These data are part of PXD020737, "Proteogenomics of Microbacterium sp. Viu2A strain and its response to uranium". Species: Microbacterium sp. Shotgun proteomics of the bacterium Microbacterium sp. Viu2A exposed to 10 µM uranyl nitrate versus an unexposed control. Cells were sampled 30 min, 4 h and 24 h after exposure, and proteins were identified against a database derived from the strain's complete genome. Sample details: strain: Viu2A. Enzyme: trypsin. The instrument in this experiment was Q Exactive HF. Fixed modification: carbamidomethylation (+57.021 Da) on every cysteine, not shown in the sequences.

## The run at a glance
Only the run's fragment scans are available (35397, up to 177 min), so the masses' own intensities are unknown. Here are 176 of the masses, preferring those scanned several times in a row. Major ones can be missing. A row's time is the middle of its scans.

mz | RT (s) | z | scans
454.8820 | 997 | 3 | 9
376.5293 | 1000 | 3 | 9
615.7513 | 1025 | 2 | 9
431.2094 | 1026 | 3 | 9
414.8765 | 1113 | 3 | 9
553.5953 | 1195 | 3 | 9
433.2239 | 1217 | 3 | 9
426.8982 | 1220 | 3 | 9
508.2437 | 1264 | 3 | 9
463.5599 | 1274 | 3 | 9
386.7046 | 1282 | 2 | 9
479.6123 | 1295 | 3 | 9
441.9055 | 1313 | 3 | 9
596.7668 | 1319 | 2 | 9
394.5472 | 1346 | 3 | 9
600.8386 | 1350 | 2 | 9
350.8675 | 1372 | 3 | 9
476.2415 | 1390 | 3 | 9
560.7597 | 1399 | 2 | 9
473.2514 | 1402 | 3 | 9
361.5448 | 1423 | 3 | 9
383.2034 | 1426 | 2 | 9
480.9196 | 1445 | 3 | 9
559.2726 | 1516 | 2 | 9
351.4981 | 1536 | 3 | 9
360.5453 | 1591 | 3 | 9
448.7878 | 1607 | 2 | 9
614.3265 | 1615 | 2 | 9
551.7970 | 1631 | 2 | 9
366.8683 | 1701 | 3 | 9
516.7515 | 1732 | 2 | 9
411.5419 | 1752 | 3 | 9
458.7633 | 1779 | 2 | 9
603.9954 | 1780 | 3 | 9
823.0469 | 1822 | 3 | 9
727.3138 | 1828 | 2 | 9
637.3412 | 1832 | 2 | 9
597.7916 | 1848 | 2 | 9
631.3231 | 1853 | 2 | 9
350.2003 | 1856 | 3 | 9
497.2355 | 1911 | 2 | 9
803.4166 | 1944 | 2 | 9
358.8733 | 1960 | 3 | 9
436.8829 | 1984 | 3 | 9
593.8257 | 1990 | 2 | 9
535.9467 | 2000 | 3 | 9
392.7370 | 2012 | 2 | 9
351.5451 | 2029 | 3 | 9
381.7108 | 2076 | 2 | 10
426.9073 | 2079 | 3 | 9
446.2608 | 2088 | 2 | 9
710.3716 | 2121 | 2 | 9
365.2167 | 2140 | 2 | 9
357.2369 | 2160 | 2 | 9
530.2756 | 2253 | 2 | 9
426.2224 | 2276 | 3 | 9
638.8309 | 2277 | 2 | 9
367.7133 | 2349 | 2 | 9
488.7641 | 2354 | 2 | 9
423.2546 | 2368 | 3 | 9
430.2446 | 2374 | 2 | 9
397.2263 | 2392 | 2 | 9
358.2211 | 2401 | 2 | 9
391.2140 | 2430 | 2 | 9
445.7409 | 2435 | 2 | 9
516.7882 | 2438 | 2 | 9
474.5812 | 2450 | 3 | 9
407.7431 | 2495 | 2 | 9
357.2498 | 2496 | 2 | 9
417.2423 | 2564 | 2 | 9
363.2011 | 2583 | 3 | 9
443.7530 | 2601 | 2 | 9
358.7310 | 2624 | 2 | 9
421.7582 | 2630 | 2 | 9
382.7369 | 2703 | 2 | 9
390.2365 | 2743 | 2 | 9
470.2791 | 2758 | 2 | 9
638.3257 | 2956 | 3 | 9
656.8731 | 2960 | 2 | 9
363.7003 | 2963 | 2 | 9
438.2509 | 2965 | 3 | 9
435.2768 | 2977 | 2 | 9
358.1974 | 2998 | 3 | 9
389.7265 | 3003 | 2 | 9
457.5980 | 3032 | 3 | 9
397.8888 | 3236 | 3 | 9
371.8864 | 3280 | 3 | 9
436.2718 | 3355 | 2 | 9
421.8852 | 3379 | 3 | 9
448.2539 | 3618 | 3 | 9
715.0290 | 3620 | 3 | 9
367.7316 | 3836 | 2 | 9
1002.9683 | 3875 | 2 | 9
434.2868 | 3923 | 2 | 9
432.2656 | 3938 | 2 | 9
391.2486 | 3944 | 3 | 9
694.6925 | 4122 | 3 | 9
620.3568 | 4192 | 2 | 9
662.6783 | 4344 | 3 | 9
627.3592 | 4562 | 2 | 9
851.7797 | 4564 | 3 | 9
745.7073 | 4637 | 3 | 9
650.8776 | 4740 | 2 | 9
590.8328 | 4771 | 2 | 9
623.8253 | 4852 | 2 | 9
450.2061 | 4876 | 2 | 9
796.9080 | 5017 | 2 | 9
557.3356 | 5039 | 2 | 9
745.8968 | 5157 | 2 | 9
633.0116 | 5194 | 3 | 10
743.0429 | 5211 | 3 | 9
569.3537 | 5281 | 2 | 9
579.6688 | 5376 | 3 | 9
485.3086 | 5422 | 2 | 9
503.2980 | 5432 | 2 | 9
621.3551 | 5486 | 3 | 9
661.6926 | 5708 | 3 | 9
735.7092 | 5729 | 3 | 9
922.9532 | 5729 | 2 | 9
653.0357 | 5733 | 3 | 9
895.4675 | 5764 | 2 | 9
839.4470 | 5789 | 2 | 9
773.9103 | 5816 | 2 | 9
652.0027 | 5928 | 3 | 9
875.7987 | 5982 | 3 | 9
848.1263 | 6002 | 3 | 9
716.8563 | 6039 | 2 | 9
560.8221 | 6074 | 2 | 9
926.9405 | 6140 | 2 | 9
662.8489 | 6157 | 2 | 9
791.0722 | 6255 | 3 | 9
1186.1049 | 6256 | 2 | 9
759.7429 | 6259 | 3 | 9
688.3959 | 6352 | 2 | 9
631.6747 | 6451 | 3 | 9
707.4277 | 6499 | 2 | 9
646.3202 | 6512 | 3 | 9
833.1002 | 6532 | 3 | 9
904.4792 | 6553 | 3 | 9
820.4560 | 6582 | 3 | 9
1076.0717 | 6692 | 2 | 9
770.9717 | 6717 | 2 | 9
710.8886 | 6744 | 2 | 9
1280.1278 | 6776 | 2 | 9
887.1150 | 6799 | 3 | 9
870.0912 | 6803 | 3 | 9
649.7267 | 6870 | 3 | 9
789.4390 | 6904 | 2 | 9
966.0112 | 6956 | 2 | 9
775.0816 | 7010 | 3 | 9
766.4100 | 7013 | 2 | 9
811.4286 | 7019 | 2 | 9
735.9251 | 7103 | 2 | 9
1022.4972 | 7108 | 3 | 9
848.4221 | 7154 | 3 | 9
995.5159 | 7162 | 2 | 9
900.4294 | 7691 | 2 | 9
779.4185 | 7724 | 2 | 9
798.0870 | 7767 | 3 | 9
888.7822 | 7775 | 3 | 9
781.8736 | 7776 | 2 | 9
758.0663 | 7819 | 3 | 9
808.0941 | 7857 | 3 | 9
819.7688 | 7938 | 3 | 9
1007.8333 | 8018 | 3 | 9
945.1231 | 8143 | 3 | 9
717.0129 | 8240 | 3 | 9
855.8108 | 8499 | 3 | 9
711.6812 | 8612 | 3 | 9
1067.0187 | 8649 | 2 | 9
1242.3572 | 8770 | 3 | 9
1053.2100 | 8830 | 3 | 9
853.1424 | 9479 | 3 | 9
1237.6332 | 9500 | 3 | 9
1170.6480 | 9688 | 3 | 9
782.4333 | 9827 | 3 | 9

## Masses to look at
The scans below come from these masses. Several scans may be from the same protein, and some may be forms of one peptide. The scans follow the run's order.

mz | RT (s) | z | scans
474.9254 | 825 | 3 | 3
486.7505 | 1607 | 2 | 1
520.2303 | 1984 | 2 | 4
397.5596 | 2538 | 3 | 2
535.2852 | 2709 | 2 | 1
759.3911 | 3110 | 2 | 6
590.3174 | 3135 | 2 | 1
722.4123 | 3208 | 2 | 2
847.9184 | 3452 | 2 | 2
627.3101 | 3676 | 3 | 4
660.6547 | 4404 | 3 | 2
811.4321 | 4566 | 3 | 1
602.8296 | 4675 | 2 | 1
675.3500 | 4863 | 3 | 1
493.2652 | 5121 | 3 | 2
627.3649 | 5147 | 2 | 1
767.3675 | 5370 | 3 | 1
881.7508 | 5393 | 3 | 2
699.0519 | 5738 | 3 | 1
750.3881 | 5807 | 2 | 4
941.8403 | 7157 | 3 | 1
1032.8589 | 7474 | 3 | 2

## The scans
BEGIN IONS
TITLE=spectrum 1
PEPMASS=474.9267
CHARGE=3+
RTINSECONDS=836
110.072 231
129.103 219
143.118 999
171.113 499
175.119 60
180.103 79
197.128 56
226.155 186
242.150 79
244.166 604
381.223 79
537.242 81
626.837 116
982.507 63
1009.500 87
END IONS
Fragment ions: y2 +PK (244.166); y3 +H (381.223); y8 (982.507); y12²⁺ (626.837); b2 +AV (171.113); b3 +A (242.150); y1-H2O (129.103); y2-H2O (226.155); a2 (143.118); H immonium (110.072)
Ranked matches:
- AVAAGAHEVHVHPK | 90%
From: 3-keto-5-aminohexanoate cleavage protein (PWF71_01055, A0AAJ5VBM7, Microbacterium maritypicum)

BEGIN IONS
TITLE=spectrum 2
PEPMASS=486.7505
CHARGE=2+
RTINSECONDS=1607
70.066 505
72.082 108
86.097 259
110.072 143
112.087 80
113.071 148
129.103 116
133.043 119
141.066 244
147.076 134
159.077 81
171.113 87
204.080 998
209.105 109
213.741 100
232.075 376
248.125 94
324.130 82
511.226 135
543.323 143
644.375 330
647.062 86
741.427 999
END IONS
Fragment ions: y5 (543.323); y6 +T (644.375); y7 +P (741.427); b2 +CA (232.075); a1 (133.043); a2 (204.080); int TG-H2O (141.066); int TG (159.077); int GL (171.113); P immonium (70.066); L/I immonium (86.097); R-NH3 immonium (112.087)
Ranked matches:
- CAPTGLTPR | 90%
From: ATP-grasp domain-containing protein (F6W70_14220, A0AAD3ZYL4, Microbacterium maritypicum)

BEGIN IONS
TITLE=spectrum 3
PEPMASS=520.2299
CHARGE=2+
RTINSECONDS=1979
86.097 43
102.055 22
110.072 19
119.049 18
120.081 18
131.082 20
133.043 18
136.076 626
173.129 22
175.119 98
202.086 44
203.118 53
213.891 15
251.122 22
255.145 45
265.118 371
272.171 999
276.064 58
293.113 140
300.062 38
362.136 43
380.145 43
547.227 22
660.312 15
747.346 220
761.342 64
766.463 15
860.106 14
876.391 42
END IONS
Fragment ions: y1 +R (175.119); y2 +P (272.171); y4 +CD (547.227); y5 +L (660.312); y6 +S (747.346); y7 +E (876.391); b2 +YE (293.113); b3 +S (380.145); y2-NH3 (255.145); b3-H2O (362.136); a2 (265.118); int CD (276.064); L/I immonium (86.097); E immonium (102.055); C(cam) immonium (133.043); Y immonium (136.076)
Ranked matches:
- YESLCDPR | 99%
From: Phospho-2-dehydro-3-deoxyheptonate aldolase (F6W70_10415, A0A4Y4B7J5, Microbacterium maritypicum)

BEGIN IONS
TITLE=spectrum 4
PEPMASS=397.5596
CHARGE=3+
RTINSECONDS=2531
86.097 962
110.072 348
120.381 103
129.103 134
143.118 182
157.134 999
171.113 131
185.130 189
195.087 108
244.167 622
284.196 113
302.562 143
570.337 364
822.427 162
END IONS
Fragment ions: y6 (570.337); y8 +DH (822.427); b2 +AL (185.130); a2 (157.134); int GI-CO (143.118); int GI (171.113); int HG (195.087); L/I immonium (86.097); H immonium (110.072)
Ranked matches:
- ALAIDHGPAGIR | 90%
From: Glucose 1-dehydrogenase (NMQ05_01415, A0ACD4B741, Microbacterium maritypicum)

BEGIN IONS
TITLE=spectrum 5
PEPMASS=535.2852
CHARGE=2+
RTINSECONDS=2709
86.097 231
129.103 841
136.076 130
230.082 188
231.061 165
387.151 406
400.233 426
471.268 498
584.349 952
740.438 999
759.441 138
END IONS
Fragment ions: y4 (400.233); y5 +A (471.268); y6 +I (584.349); y8 +GV (740.438); b2 +DD (231.061); b4 +VG (387.151); L/I immonium (86.097)
Ranked matches:
- DDVGVIAPGAR | 50%
- DDVGVLAPGAR | 50%
The I/L forms fit the peaks equally well.
From: Imidazolonepropionase (hutI, A0AAD3X1T7, Microbacterium maritypicum)

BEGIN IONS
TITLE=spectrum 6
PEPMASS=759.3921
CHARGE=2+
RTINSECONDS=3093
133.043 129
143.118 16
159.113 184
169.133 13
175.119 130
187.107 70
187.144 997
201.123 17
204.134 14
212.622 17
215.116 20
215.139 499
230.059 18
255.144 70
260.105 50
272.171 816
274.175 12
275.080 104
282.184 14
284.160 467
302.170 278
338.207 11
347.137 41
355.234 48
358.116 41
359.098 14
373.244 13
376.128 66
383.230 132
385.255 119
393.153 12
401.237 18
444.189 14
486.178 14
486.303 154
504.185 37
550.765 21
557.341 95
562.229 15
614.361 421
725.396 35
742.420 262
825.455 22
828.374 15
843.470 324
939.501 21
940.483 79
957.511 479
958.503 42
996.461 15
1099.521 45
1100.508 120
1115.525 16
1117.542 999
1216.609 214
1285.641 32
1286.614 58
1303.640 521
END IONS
Fragment ions: y1 +R (175.119); y2 +P (272.171); y3 +I (385.255); y4 +T (486.303); y5 +A (557.341); y6 +G (614.361); y7 +Q (742.420); y8 +T (843.470); y9 +N (957.511); y10 +C (1117.542); y11 +V (1216.609); y12 +S (1303.640); b2 +TL (215.139); b3 +S (302.170); b4 +V (401.237); y2-NH3 (255.144); y7-NH3 (725.396); y8-H2O (825.455); y9-H2O (939.501); y9-NH3 (940.483); y10-H2O (1099.521); y10-NH3 (1100.508); y10-NH3²⁺ (550.765); y12-H2O (1285.641); y12-NH3 (1286.614); b3-H2O (284.160); b4-H2O (383.230); a2 (187.144); a3 (274.175); a4 (373.244); int SV-CO (159.113); int SV (187.107); int LS (201.123); int VC (260.105); int CN (275.080); int SVC (347.137); int CNT-H2O (358.116); int CNT (376.128); int CNTQ (504.185); C(cam) immonium (133.043)
Ranked matches:
- TLSVCNTQGATIPR | 99%
From: Glutamine--fructose-6-phosphate aminotransferase [isomerizing] (glmS, A0AAD3ZYG9, Microbacterium maritypicum)

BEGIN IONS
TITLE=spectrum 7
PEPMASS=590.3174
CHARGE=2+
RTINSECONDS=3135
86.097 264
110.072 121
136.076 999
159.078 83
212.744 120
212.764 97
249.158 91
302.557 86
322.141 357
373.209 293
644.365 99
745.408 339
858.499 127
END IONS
Fragment ions: y3 +PEK (373.209); y6 +GIT (644.365); y7 +T (745.408); y8 +I (858.499); b2 +TG (159.078); b3 +Y (322.141); L/I immonium (86.097); Y immonium (136.076)
Ranked matches:
- TGYITGITPEK | 99%
From: Glutamate synthase (MLI01_18760, A0A4Y4B5C8, Microbacterium maritypicum)

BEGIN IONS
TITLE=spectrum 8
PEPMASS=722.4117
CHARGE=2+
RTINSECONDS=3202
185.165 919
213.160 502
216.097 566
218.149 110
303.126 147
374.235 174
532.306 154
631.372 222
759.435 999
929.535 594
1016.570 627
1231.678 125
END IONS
Fragment ions: y2 +AK (218.149); y4 +GV (374.235); y6 +SA (532.306); y7 +V (631.372); y9 +GA (759.435); y11 +GI (929.535); y12 +S (1016.570); y14 +SQ (1231.678); b2 +LV (213.160); a2 (185.165); int SQ (216.097); int SQS (303.126)
Ranked matches:
- LVSQSGIGAVSAGVAK | 99%
From: Glutamate synthase (MLI01_18760, A0A4Y4B5C8, Microbacterium maritypicum)

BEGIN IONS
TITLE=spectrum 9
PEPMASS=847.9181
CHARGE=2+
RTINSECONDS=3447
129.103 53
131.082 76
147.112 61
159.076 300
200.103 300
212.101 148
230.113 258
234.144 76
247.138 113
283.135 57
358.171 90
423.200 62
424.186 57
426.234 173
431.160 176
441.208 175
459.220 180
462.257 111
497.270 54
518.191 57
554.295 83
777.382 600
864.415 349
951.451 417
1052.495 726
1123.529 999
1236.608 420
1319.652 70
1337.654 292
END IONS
Fragment ions: y1 +K (147.112); y2 +S (234.144); y4 +DI (462.257); y7 +PSM (777.382); y8 +S (864.415); y9 +S (951.451); y10 +T (1052.495); y11 +A (1123.529); y12 +L (1236.608); y13 +T (1337.654); b2 +SA (159.076); b3 +A (230.113); b4 +Q (358.171); b5 +T (459.220); y1-H2O (129.103); y13-H2O (1319.652); b3-H2O (212.101); b5-H2O (441.208); b6-H2O (554.295); a2 (131.082); int AQ (200.103); int PSMD (431.160)
Ranked matches:
- SAAQTLATSSPSMDISK | 99%
From: Threonine synthase (thrC, A0A4Y4B651, Microbacterium maritypicum)

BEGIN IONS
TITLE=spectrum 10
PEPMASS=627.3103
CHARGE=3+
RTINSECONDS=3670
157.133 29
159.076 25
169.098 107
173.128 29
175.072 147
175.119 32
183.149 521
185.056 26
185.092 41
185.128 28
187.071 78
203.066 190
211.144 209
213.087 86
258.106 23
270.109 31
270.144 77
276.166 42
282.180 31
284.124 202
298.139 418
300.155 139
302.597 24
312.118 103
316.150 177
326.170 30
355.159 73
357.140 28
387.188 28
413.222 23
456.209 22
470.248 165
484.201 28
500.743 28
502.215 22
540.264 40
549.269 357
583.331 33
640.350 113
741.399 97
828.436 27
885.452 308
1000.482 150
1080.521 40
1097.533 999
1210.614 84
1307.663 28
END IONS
Fragment ions: y1 +R (175.119); y2 +T (276.166); y3 +H (413.222); y4 +G (470.248); y5 +I (583.331); y6 +G (640.350); y7 +T (741.399); y8 +S (828.436); y9 +G (885.452); y10 +D (1000.482); y10²⁺ (500.743); y11 +P (1097.533); y11²⁺ (549.269); y12 +L (1210.614); y13 +P (1307.663); b2 +DS (203.066); b3 +L (316.150); b4 +A (387.188); b5 +D (502.215); y11-H2O²⁺ (540.264); b2-H2O (185.056); b3-H2O (298.139); b5-H2O (484.201); a2 (175.072); int LA-CO (157.133); int TG (159.076); int AP (169.098); int PL-CO (183.149); int PD-CO (185.092); int LA (185.128); int AD (187.071); int PL (211.144); int PD (213.087); int ADA (258.106); int PDG (270.109); int APL (282.180); int DAP (284.124); int LAD (300.155); int LPD (326.170); int ADAP (355.159); int PDGS (357.140)
Ranked matches:
- DSLADAPLPDGSTGIGHTR | 99%
From: Glutamine--fructose-6-phosphate aminotransferase [isomerizing] (glmS, A0AAD3ZYG9, Microbacterium maritypicum)

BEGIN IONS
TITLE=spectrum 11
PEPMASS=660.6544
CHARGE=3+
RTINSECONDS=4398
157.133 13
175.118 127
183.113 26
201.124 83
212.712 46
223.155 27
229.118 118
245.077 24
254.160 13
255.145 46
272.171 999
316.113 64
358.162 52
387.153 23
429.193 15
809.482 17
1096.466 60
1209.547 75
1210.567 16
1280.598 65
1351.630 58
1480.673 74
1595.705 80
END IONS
Fragment ions: y1 +R (175.118); y2 +P (272.171); b2 +ID (229.118); b3 +E (358.162); b4 +A (429.193); y2-H2O (254.160); y2-NH3 (255.145); a2 (201.124); int DE (245.077); int DEA (316.113); int DEAA (387.153)
Ranked matches:
- IDEAALATRYESLCDPR | 90%
From: Phospho-2-dehydro-3-deoxyheptonate aldolase (F6W70_10415, A0A4Y4B7J5, Microbacterium maritypicum)

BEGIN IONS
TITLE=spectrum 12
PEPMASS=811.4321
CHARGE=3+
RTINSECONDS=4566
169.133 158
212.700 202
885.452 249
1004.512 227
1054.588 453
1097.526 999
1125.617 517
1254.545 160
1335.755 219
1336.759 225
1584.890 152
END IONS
Compared with scan 10, this peptide measures about 552.37 Da heavier. Shared peaks include scan 10's y9 and y11. Moved by the same mass: scan 10's b5 to 1054.588 (b10 here).
Fragment ions: y9 (885.452); y11 +PD (1097.526); b10 (1054.588); b11 +A (1125.617); b13 +PL (1335.755); b13 13C (1336.759)
Ranked matches:
- LAVLRDSLADAPLPDGSTGIGHTR | 60%
From: Glutamine--fructose-6-phosphate aminotransferase [isomerizing] (glmS, A0AAD3ZYG9, Microbacterium maritypicum), if the peptide is right

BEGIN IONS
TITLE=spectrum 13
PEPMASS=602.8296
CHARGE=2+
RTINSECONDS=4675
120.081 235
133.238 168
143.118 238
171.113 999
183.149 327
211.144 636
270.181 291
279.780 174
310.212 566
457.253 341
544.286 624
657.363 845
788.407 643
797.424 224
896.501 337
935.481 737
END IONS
Fragment ions: y4 (457.253); y5 +S (544.286); y6 +L (657.363); y7 +M (788.407); y8 +F (935.481); b2 +VA (171.113); b3 +V (270.181); a2 (143.118); F immonium (120.081)
Ranked matches:
- VAVFMLSPQGR | 99%
From: Threonine synthase (thrC, A0A4Y4B651, Microbacterium maritypicum)

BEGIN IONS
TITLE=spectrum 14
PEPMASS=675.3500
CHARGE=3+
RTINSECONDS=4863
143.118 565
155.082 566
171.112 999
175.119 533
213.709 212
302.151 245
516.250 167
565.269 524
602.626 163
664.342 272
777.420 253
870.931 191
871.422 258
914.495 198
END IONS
Fragment ions: y1 +R (175.119); y5 (565.269); y6 +V (664.342); y7 +L (777.420); y8 +H (914.495); y16²⁺ (870.931); b2 +AV (171.112); a2 (143.118); int PG (155.082); int PGF (302.151)
Ranked matches:
- AVIPGFVDSHSHLVFAGDR | 90%
From: Imidazolonepropionase (hutI, A0AAD3X1T7, Microbacterium maritypicum)

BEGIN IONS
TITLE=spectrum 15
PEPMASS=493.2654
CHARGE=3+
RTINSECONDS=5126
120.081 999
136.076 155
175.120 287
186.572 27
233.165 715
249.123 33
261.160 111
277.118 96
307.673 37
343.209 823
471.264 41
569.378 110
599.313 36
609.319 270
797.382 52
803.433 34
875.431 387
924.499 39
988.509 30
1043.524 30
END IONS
Fragment ions: y1 +R (175.120); y3 +PA (343.209); y5²⁺ +RD (307.673); y8²⁺ +LVD (471.264); y10²⁺ +FE (609.319); b2 +FI (261.160); y8-NH3 (924.499); a2 (233.165); int FE-CO (249.123); int FE (277.118); F immonium (120.081)
Ranked matches:
- FIFELVDRDPAR | 90%
From: Threonine synthase (thrC, A0A4Y4B651, Microbacterium maritypicum)

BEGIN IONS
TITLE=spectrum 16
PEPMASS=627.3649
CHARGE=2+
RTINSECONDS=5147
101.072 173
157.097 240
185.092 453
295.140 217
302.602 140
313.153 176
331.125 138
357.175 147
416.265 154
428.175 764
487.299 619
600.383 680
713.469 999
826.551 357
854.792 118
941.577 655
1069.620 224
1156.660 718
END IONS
Fragment ions: y4 (416.265); y5 +A (487.299); y6 +L (600.383); y7 +L (713.469); y8 +I (826.551); y9 +D (941.577); y10 +Q (1069.620); y11 +S (1156.660); b2 +PS (185.092); b3 +Q (313.153); b4 +D (428.175); b3-H2O (295.140); a2 (157.097); int SQD (331.125); int QDI (357.175); Q immonium (101.072)
Ranked matches:
- PSQDILLAGLAR | 99%
From: Glutamine--fructose-6-phosphate aminotransferase [isomerizing] (glmS, A0AAD3ZYG9, Microbacterium maritypicum)

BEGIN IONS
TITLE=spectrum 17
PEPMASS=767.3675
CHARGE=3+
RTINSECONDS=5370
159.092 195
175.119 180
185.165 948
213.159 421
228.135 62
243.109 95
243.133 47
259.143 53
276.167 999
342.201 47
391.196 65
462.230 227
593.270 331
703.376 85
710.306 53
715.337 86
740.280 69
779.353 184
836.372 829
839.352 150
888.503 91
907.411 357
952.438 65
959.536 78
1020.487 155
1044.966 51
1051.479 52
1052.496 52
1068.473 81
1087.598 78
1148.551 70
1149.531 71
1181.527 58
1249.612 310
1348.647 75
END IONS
Fragment ions: y1 +R (175.119); y2 +T (276.167); y3 +D (391.196); y4 +A (462.230); y5 +M (593.270); y6 +W (779.353); y7 +G (836.372); y8 +A (907.411); y9 +L (1020.487); y10 +Q (1148.551); y11 +T (1249.612); y12 +V (1348.647); b2 +VL (213.159); b3 +E (342.201); b8 (952.438); y2-NH3 (259.143); a2 (185.165); int LE (243.133); W immonium (159.092)
Ranked matches:
- VLESEQEHVTQLAGWMADTR | 99%
From: Glutamine--fructose-6-phosphate aminotransferase [isomerizing] (glmS, A0AAD3ZYG9, Microbacterium maritypicum)

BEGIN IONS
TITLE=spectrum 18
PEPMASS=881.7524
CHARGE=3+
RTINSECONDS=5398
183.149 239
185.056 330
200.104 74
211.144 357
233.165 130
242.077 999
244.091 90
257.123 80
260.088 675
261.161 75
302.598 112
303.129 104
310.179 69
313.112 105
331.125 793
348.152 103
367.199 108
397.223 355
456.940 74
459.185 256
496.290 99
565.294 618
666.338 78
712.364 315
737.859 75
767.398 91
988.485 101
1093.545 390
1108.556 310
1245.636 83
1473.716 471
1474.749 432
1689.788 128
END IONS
Fragment ions: y2 +YK (310.179); y3 +G (367.199); y5 +PT (565.294); y6 +T (666.338); y7 +T (767.398); y11 (1108.556); y12 +H (1245.636); y14 +PM (1473.716); y16 +TD (1689.788); b3 +DSG (260.088); b4 +A (331.125); b5 +Q (459.185); b2-H2O (185.056); b3-H2O (242.077); b4-H2O (313.112); a4 (303.129); int PL-CO (183.149); int AQ (200.104); int PL (211.144); int GAQ (257.123); int PLW (397.223); int PLWV (496.290); int PLWVTD (712.364)
Ranked matches:
- DSGAQPLWVTDPMHGNGITTPTGYK | 99%
From: Phospho-2-dehydro-3-deoxyheptonate aldolase (F6W70_10415, A0A4Y4B7J5, Microbacterium maritypicum)

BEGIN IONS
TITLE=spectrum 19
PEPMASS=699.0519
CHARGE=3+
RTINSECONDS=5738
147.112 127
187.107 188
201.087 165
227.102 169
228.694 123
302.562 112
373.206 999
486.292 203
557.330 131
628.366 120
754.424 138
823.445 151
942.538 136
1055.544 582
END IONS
Fragment ions: y1 +K (147.112); y3 +PE (373.206); y3²⁺ (187.107); y4 +L (486.292); y5 +A (557.330); y6 +A (628.366); b8 (754.424); b11 +SVD (1055.544); b9-H2O (823.445); int AE (201.087); int PE (227.102)
Ranked matches:
- VRGAIADASVDVAELAALPEK | 90%
From: Glutamine--fructose-6-phosphate aminotransferase [isomerizing] (glmS, A0AAD3ZYG9, Microbacterium maritypicum)

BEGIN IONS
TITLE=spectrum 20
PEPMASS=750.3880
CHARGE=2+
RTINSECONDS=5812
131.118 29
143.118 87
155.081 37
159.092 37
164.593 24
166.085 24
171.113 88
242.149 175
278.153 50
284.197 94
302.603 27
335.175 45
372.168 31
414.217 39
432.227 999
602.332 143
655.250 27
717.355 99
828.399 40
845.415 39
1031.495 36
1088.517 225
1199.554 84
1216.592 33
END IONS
Fragment ions: y2 +MK (278.153); y3 +G (335.175); y4 +P (432.227); y6 +GI (602.332); y7 +D (717.355); y8 +Q (845.415); y9 +W (1031.495); y10 +G (1088.517); b2 +GL (171.113); b3 +I (284.197); y4-H2O (414.217); y11-NH3 (1199.554); a2 (143.118); int PG (155.081); int IQ (242.149); int QGW (372.168); W immonium (159.092)
Ranked matches:
- GLIQGWQDGIPGMK | 99%
From: FKBP-type peptidyl-prolyl cis-trans isomerase (NMQ05_10475, A0ACD4B1Y4, Microbacterium maritypicum)

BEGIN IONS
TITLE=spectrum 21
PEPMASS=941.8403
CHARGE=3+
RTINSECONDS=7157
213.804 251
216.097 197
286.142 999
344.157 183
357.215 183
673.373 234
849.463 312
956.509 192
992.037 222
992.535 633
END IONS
Fragment ions: y5 (673.373); y15²⁺ (849.463); y17²⁺ +TL (956.509); y18²⁺ +A (992.037); b3 +VAD (286.142); int SQ (216.097); int SQQ (344.157)
Ranked matches:
- VADVSQQIATLPPLVFAGEVDNLRDR | 60%
From: Phospho-2-dehydro-3-deoxyheptonate aldolase (F6W70_10415, A0A4Y4B7J5, Microbacterium maritypicum), if the peptide is right

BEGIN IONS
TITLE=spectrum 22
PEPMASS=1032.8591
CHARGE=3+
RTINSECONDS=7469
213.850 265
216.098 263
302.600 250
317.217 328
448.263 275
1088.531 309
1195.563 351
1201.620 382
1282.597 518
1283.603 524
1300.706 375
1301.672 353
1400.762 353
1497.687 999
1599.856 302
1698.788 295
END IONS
Fragment ions: y3 +AVK (317.217); y4 +M (448.263); y11 (1195.563); y12 +S (1282.597); y14 +SQ (1497.687); b10 (1088.531); b11 +L (1201.620); b15 (1599.856); int SQ (216.098); y12 13C (1283.603)
Ranked matches:
- YRDPVIGADTLVVSISQSGETMDTLMAVK | 90%
From: Glutamine--fructose-6-phosphate aminotransferase [isomerizing] (glmS, A0AAD3ZYG9, Microbacterium maritypicum)

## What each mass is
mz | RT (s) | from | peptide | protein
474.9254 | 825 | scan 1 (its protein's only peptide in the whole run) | AVAAGAHEVHVHPK | 3-keto-5-aminohexanoate cleavage protein (A0AAJ5VBM7) (rests on one peptide)
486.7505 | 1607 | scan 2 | CAPTGLTPR | ATP-grasp domain-containing protein (A0AAD3ZYL4)
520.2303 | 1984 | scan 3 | YESLCDPR | Phospho-2-dehydro-3-deoxyheptonate aldolase (A0A4Y4B7J5)
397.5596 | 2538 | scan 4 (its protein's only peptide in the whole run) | ALAIDHGPAGIR | Glucose 1-dehydrogenase (A0ACD4B741) (rests on one peptide)
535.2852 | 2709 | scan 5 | DDVGVIAPGAR (I or L uncertain) | hutI
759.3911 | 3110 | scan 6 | TLSVCNTQGATIPR | glmS
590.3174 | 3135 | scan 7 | TGYITGITPEK | Glutamate synthase (A0A4Y4B5C8)
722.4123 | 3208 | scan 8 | LVSQSGIGAVSAGVAK | Glutamate synthase (A0A4Y4B5C8)
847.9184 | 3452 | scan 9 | SAAQTLATSSPSMDISK | thrC
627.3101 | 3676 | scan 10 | DSLADAPLPDGSTGIGHTR | glmS
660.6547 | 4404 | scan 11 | IDEAALATRYESLCDPR | Phospho-2-dehydro-3-deoxyheptonate aldolase (A0A4Y4B7J5)
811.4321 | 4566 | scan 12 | LAVLRDSLADAPLPDGSTGIGHTR (uncertain) | glmS, if the peptide is right
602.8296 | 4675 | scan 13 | VAVFMLSPQGR | thrC
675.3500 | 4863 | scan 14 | AVIPGFVDSHSHLVFAGDR | hutI
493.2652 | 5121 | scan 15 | FIFELVDRDPAR | thrC
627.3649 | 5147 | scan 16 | PSQDILLAGLAR | glmS
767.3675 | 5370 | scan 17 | VLESEQEHVTQLAGWMADTR | glmS
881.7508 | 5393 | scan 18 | DSGAQPLWVTDPMHGNGITTPTGYK | Phospho-2-dehydro-3-deoxyheptonate aldolase (A0A4Y4B7J5)
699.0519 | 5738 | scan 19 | VRGAIADASVDVAELAALPEK | glmS
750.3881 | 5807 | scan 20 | GLIQGWQDGIPGMK | FKBP-type peptidyl-prolyl cis-trans isomerase (A0ACD4B1Y4)
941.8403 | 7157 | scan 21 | VADVSQQIATLPPLVFAGEVDNLRDR (uncertain) | Phospho-2-dehydro-3-deoxyheptonate aldolase (A0A4Y4B7J5), if the peptide is right
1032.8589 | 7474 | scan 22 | YRDPVIGADTLVVSISQSGETMDTLMAVK | glmS

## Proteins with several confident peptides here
- Scans 3, 11 and 18: 3 peptides of Phospho-2-dehydro-3-deoxyheptonate aldolase (F6W70_10415, A0A4Y4B7J5, Microbacterium maritypicum). These scans cover residues 339-363 and 410-426 of its 446 residues. Scan 21 may belong here too.
- Scans 5 and 14: 2 peptides of Imidazolonepropionase (hutI, A0AAD3X1T7, Microbacterium maritypicum). These scans cover residues 59-77 and 343-353 of its 387 residues.
- Scans 6, 10, 16, 17, 19 and 22: 6 peptides of Glutamine--fructose-6-phosphate aminotransferase [isomerizing] (glmS, A0AAD3ZYG9, Microbacterium maritypicum). These scans cover residues 12-23, 57-75, 336-364, 373-386, 425-445 and 449-468 of its 615 residues. Scan 12 may belong here too.
- Scans 7 and 8: 2 peptides of Glutamate synthase (MLI01_18760, A0A4Y4B5C8, Microbacterium maritypicum). These scans cover residues 705-715 and 1028-1043 of its 1525 residues.
- Scans 9, 13 and 15: 3 peptides of Threonine synthase (thrC, A0A4Y4B651, Microbacterium maritypicum). These scans cover residues 156-166, 299-315 and 322-333 of its 467 residues.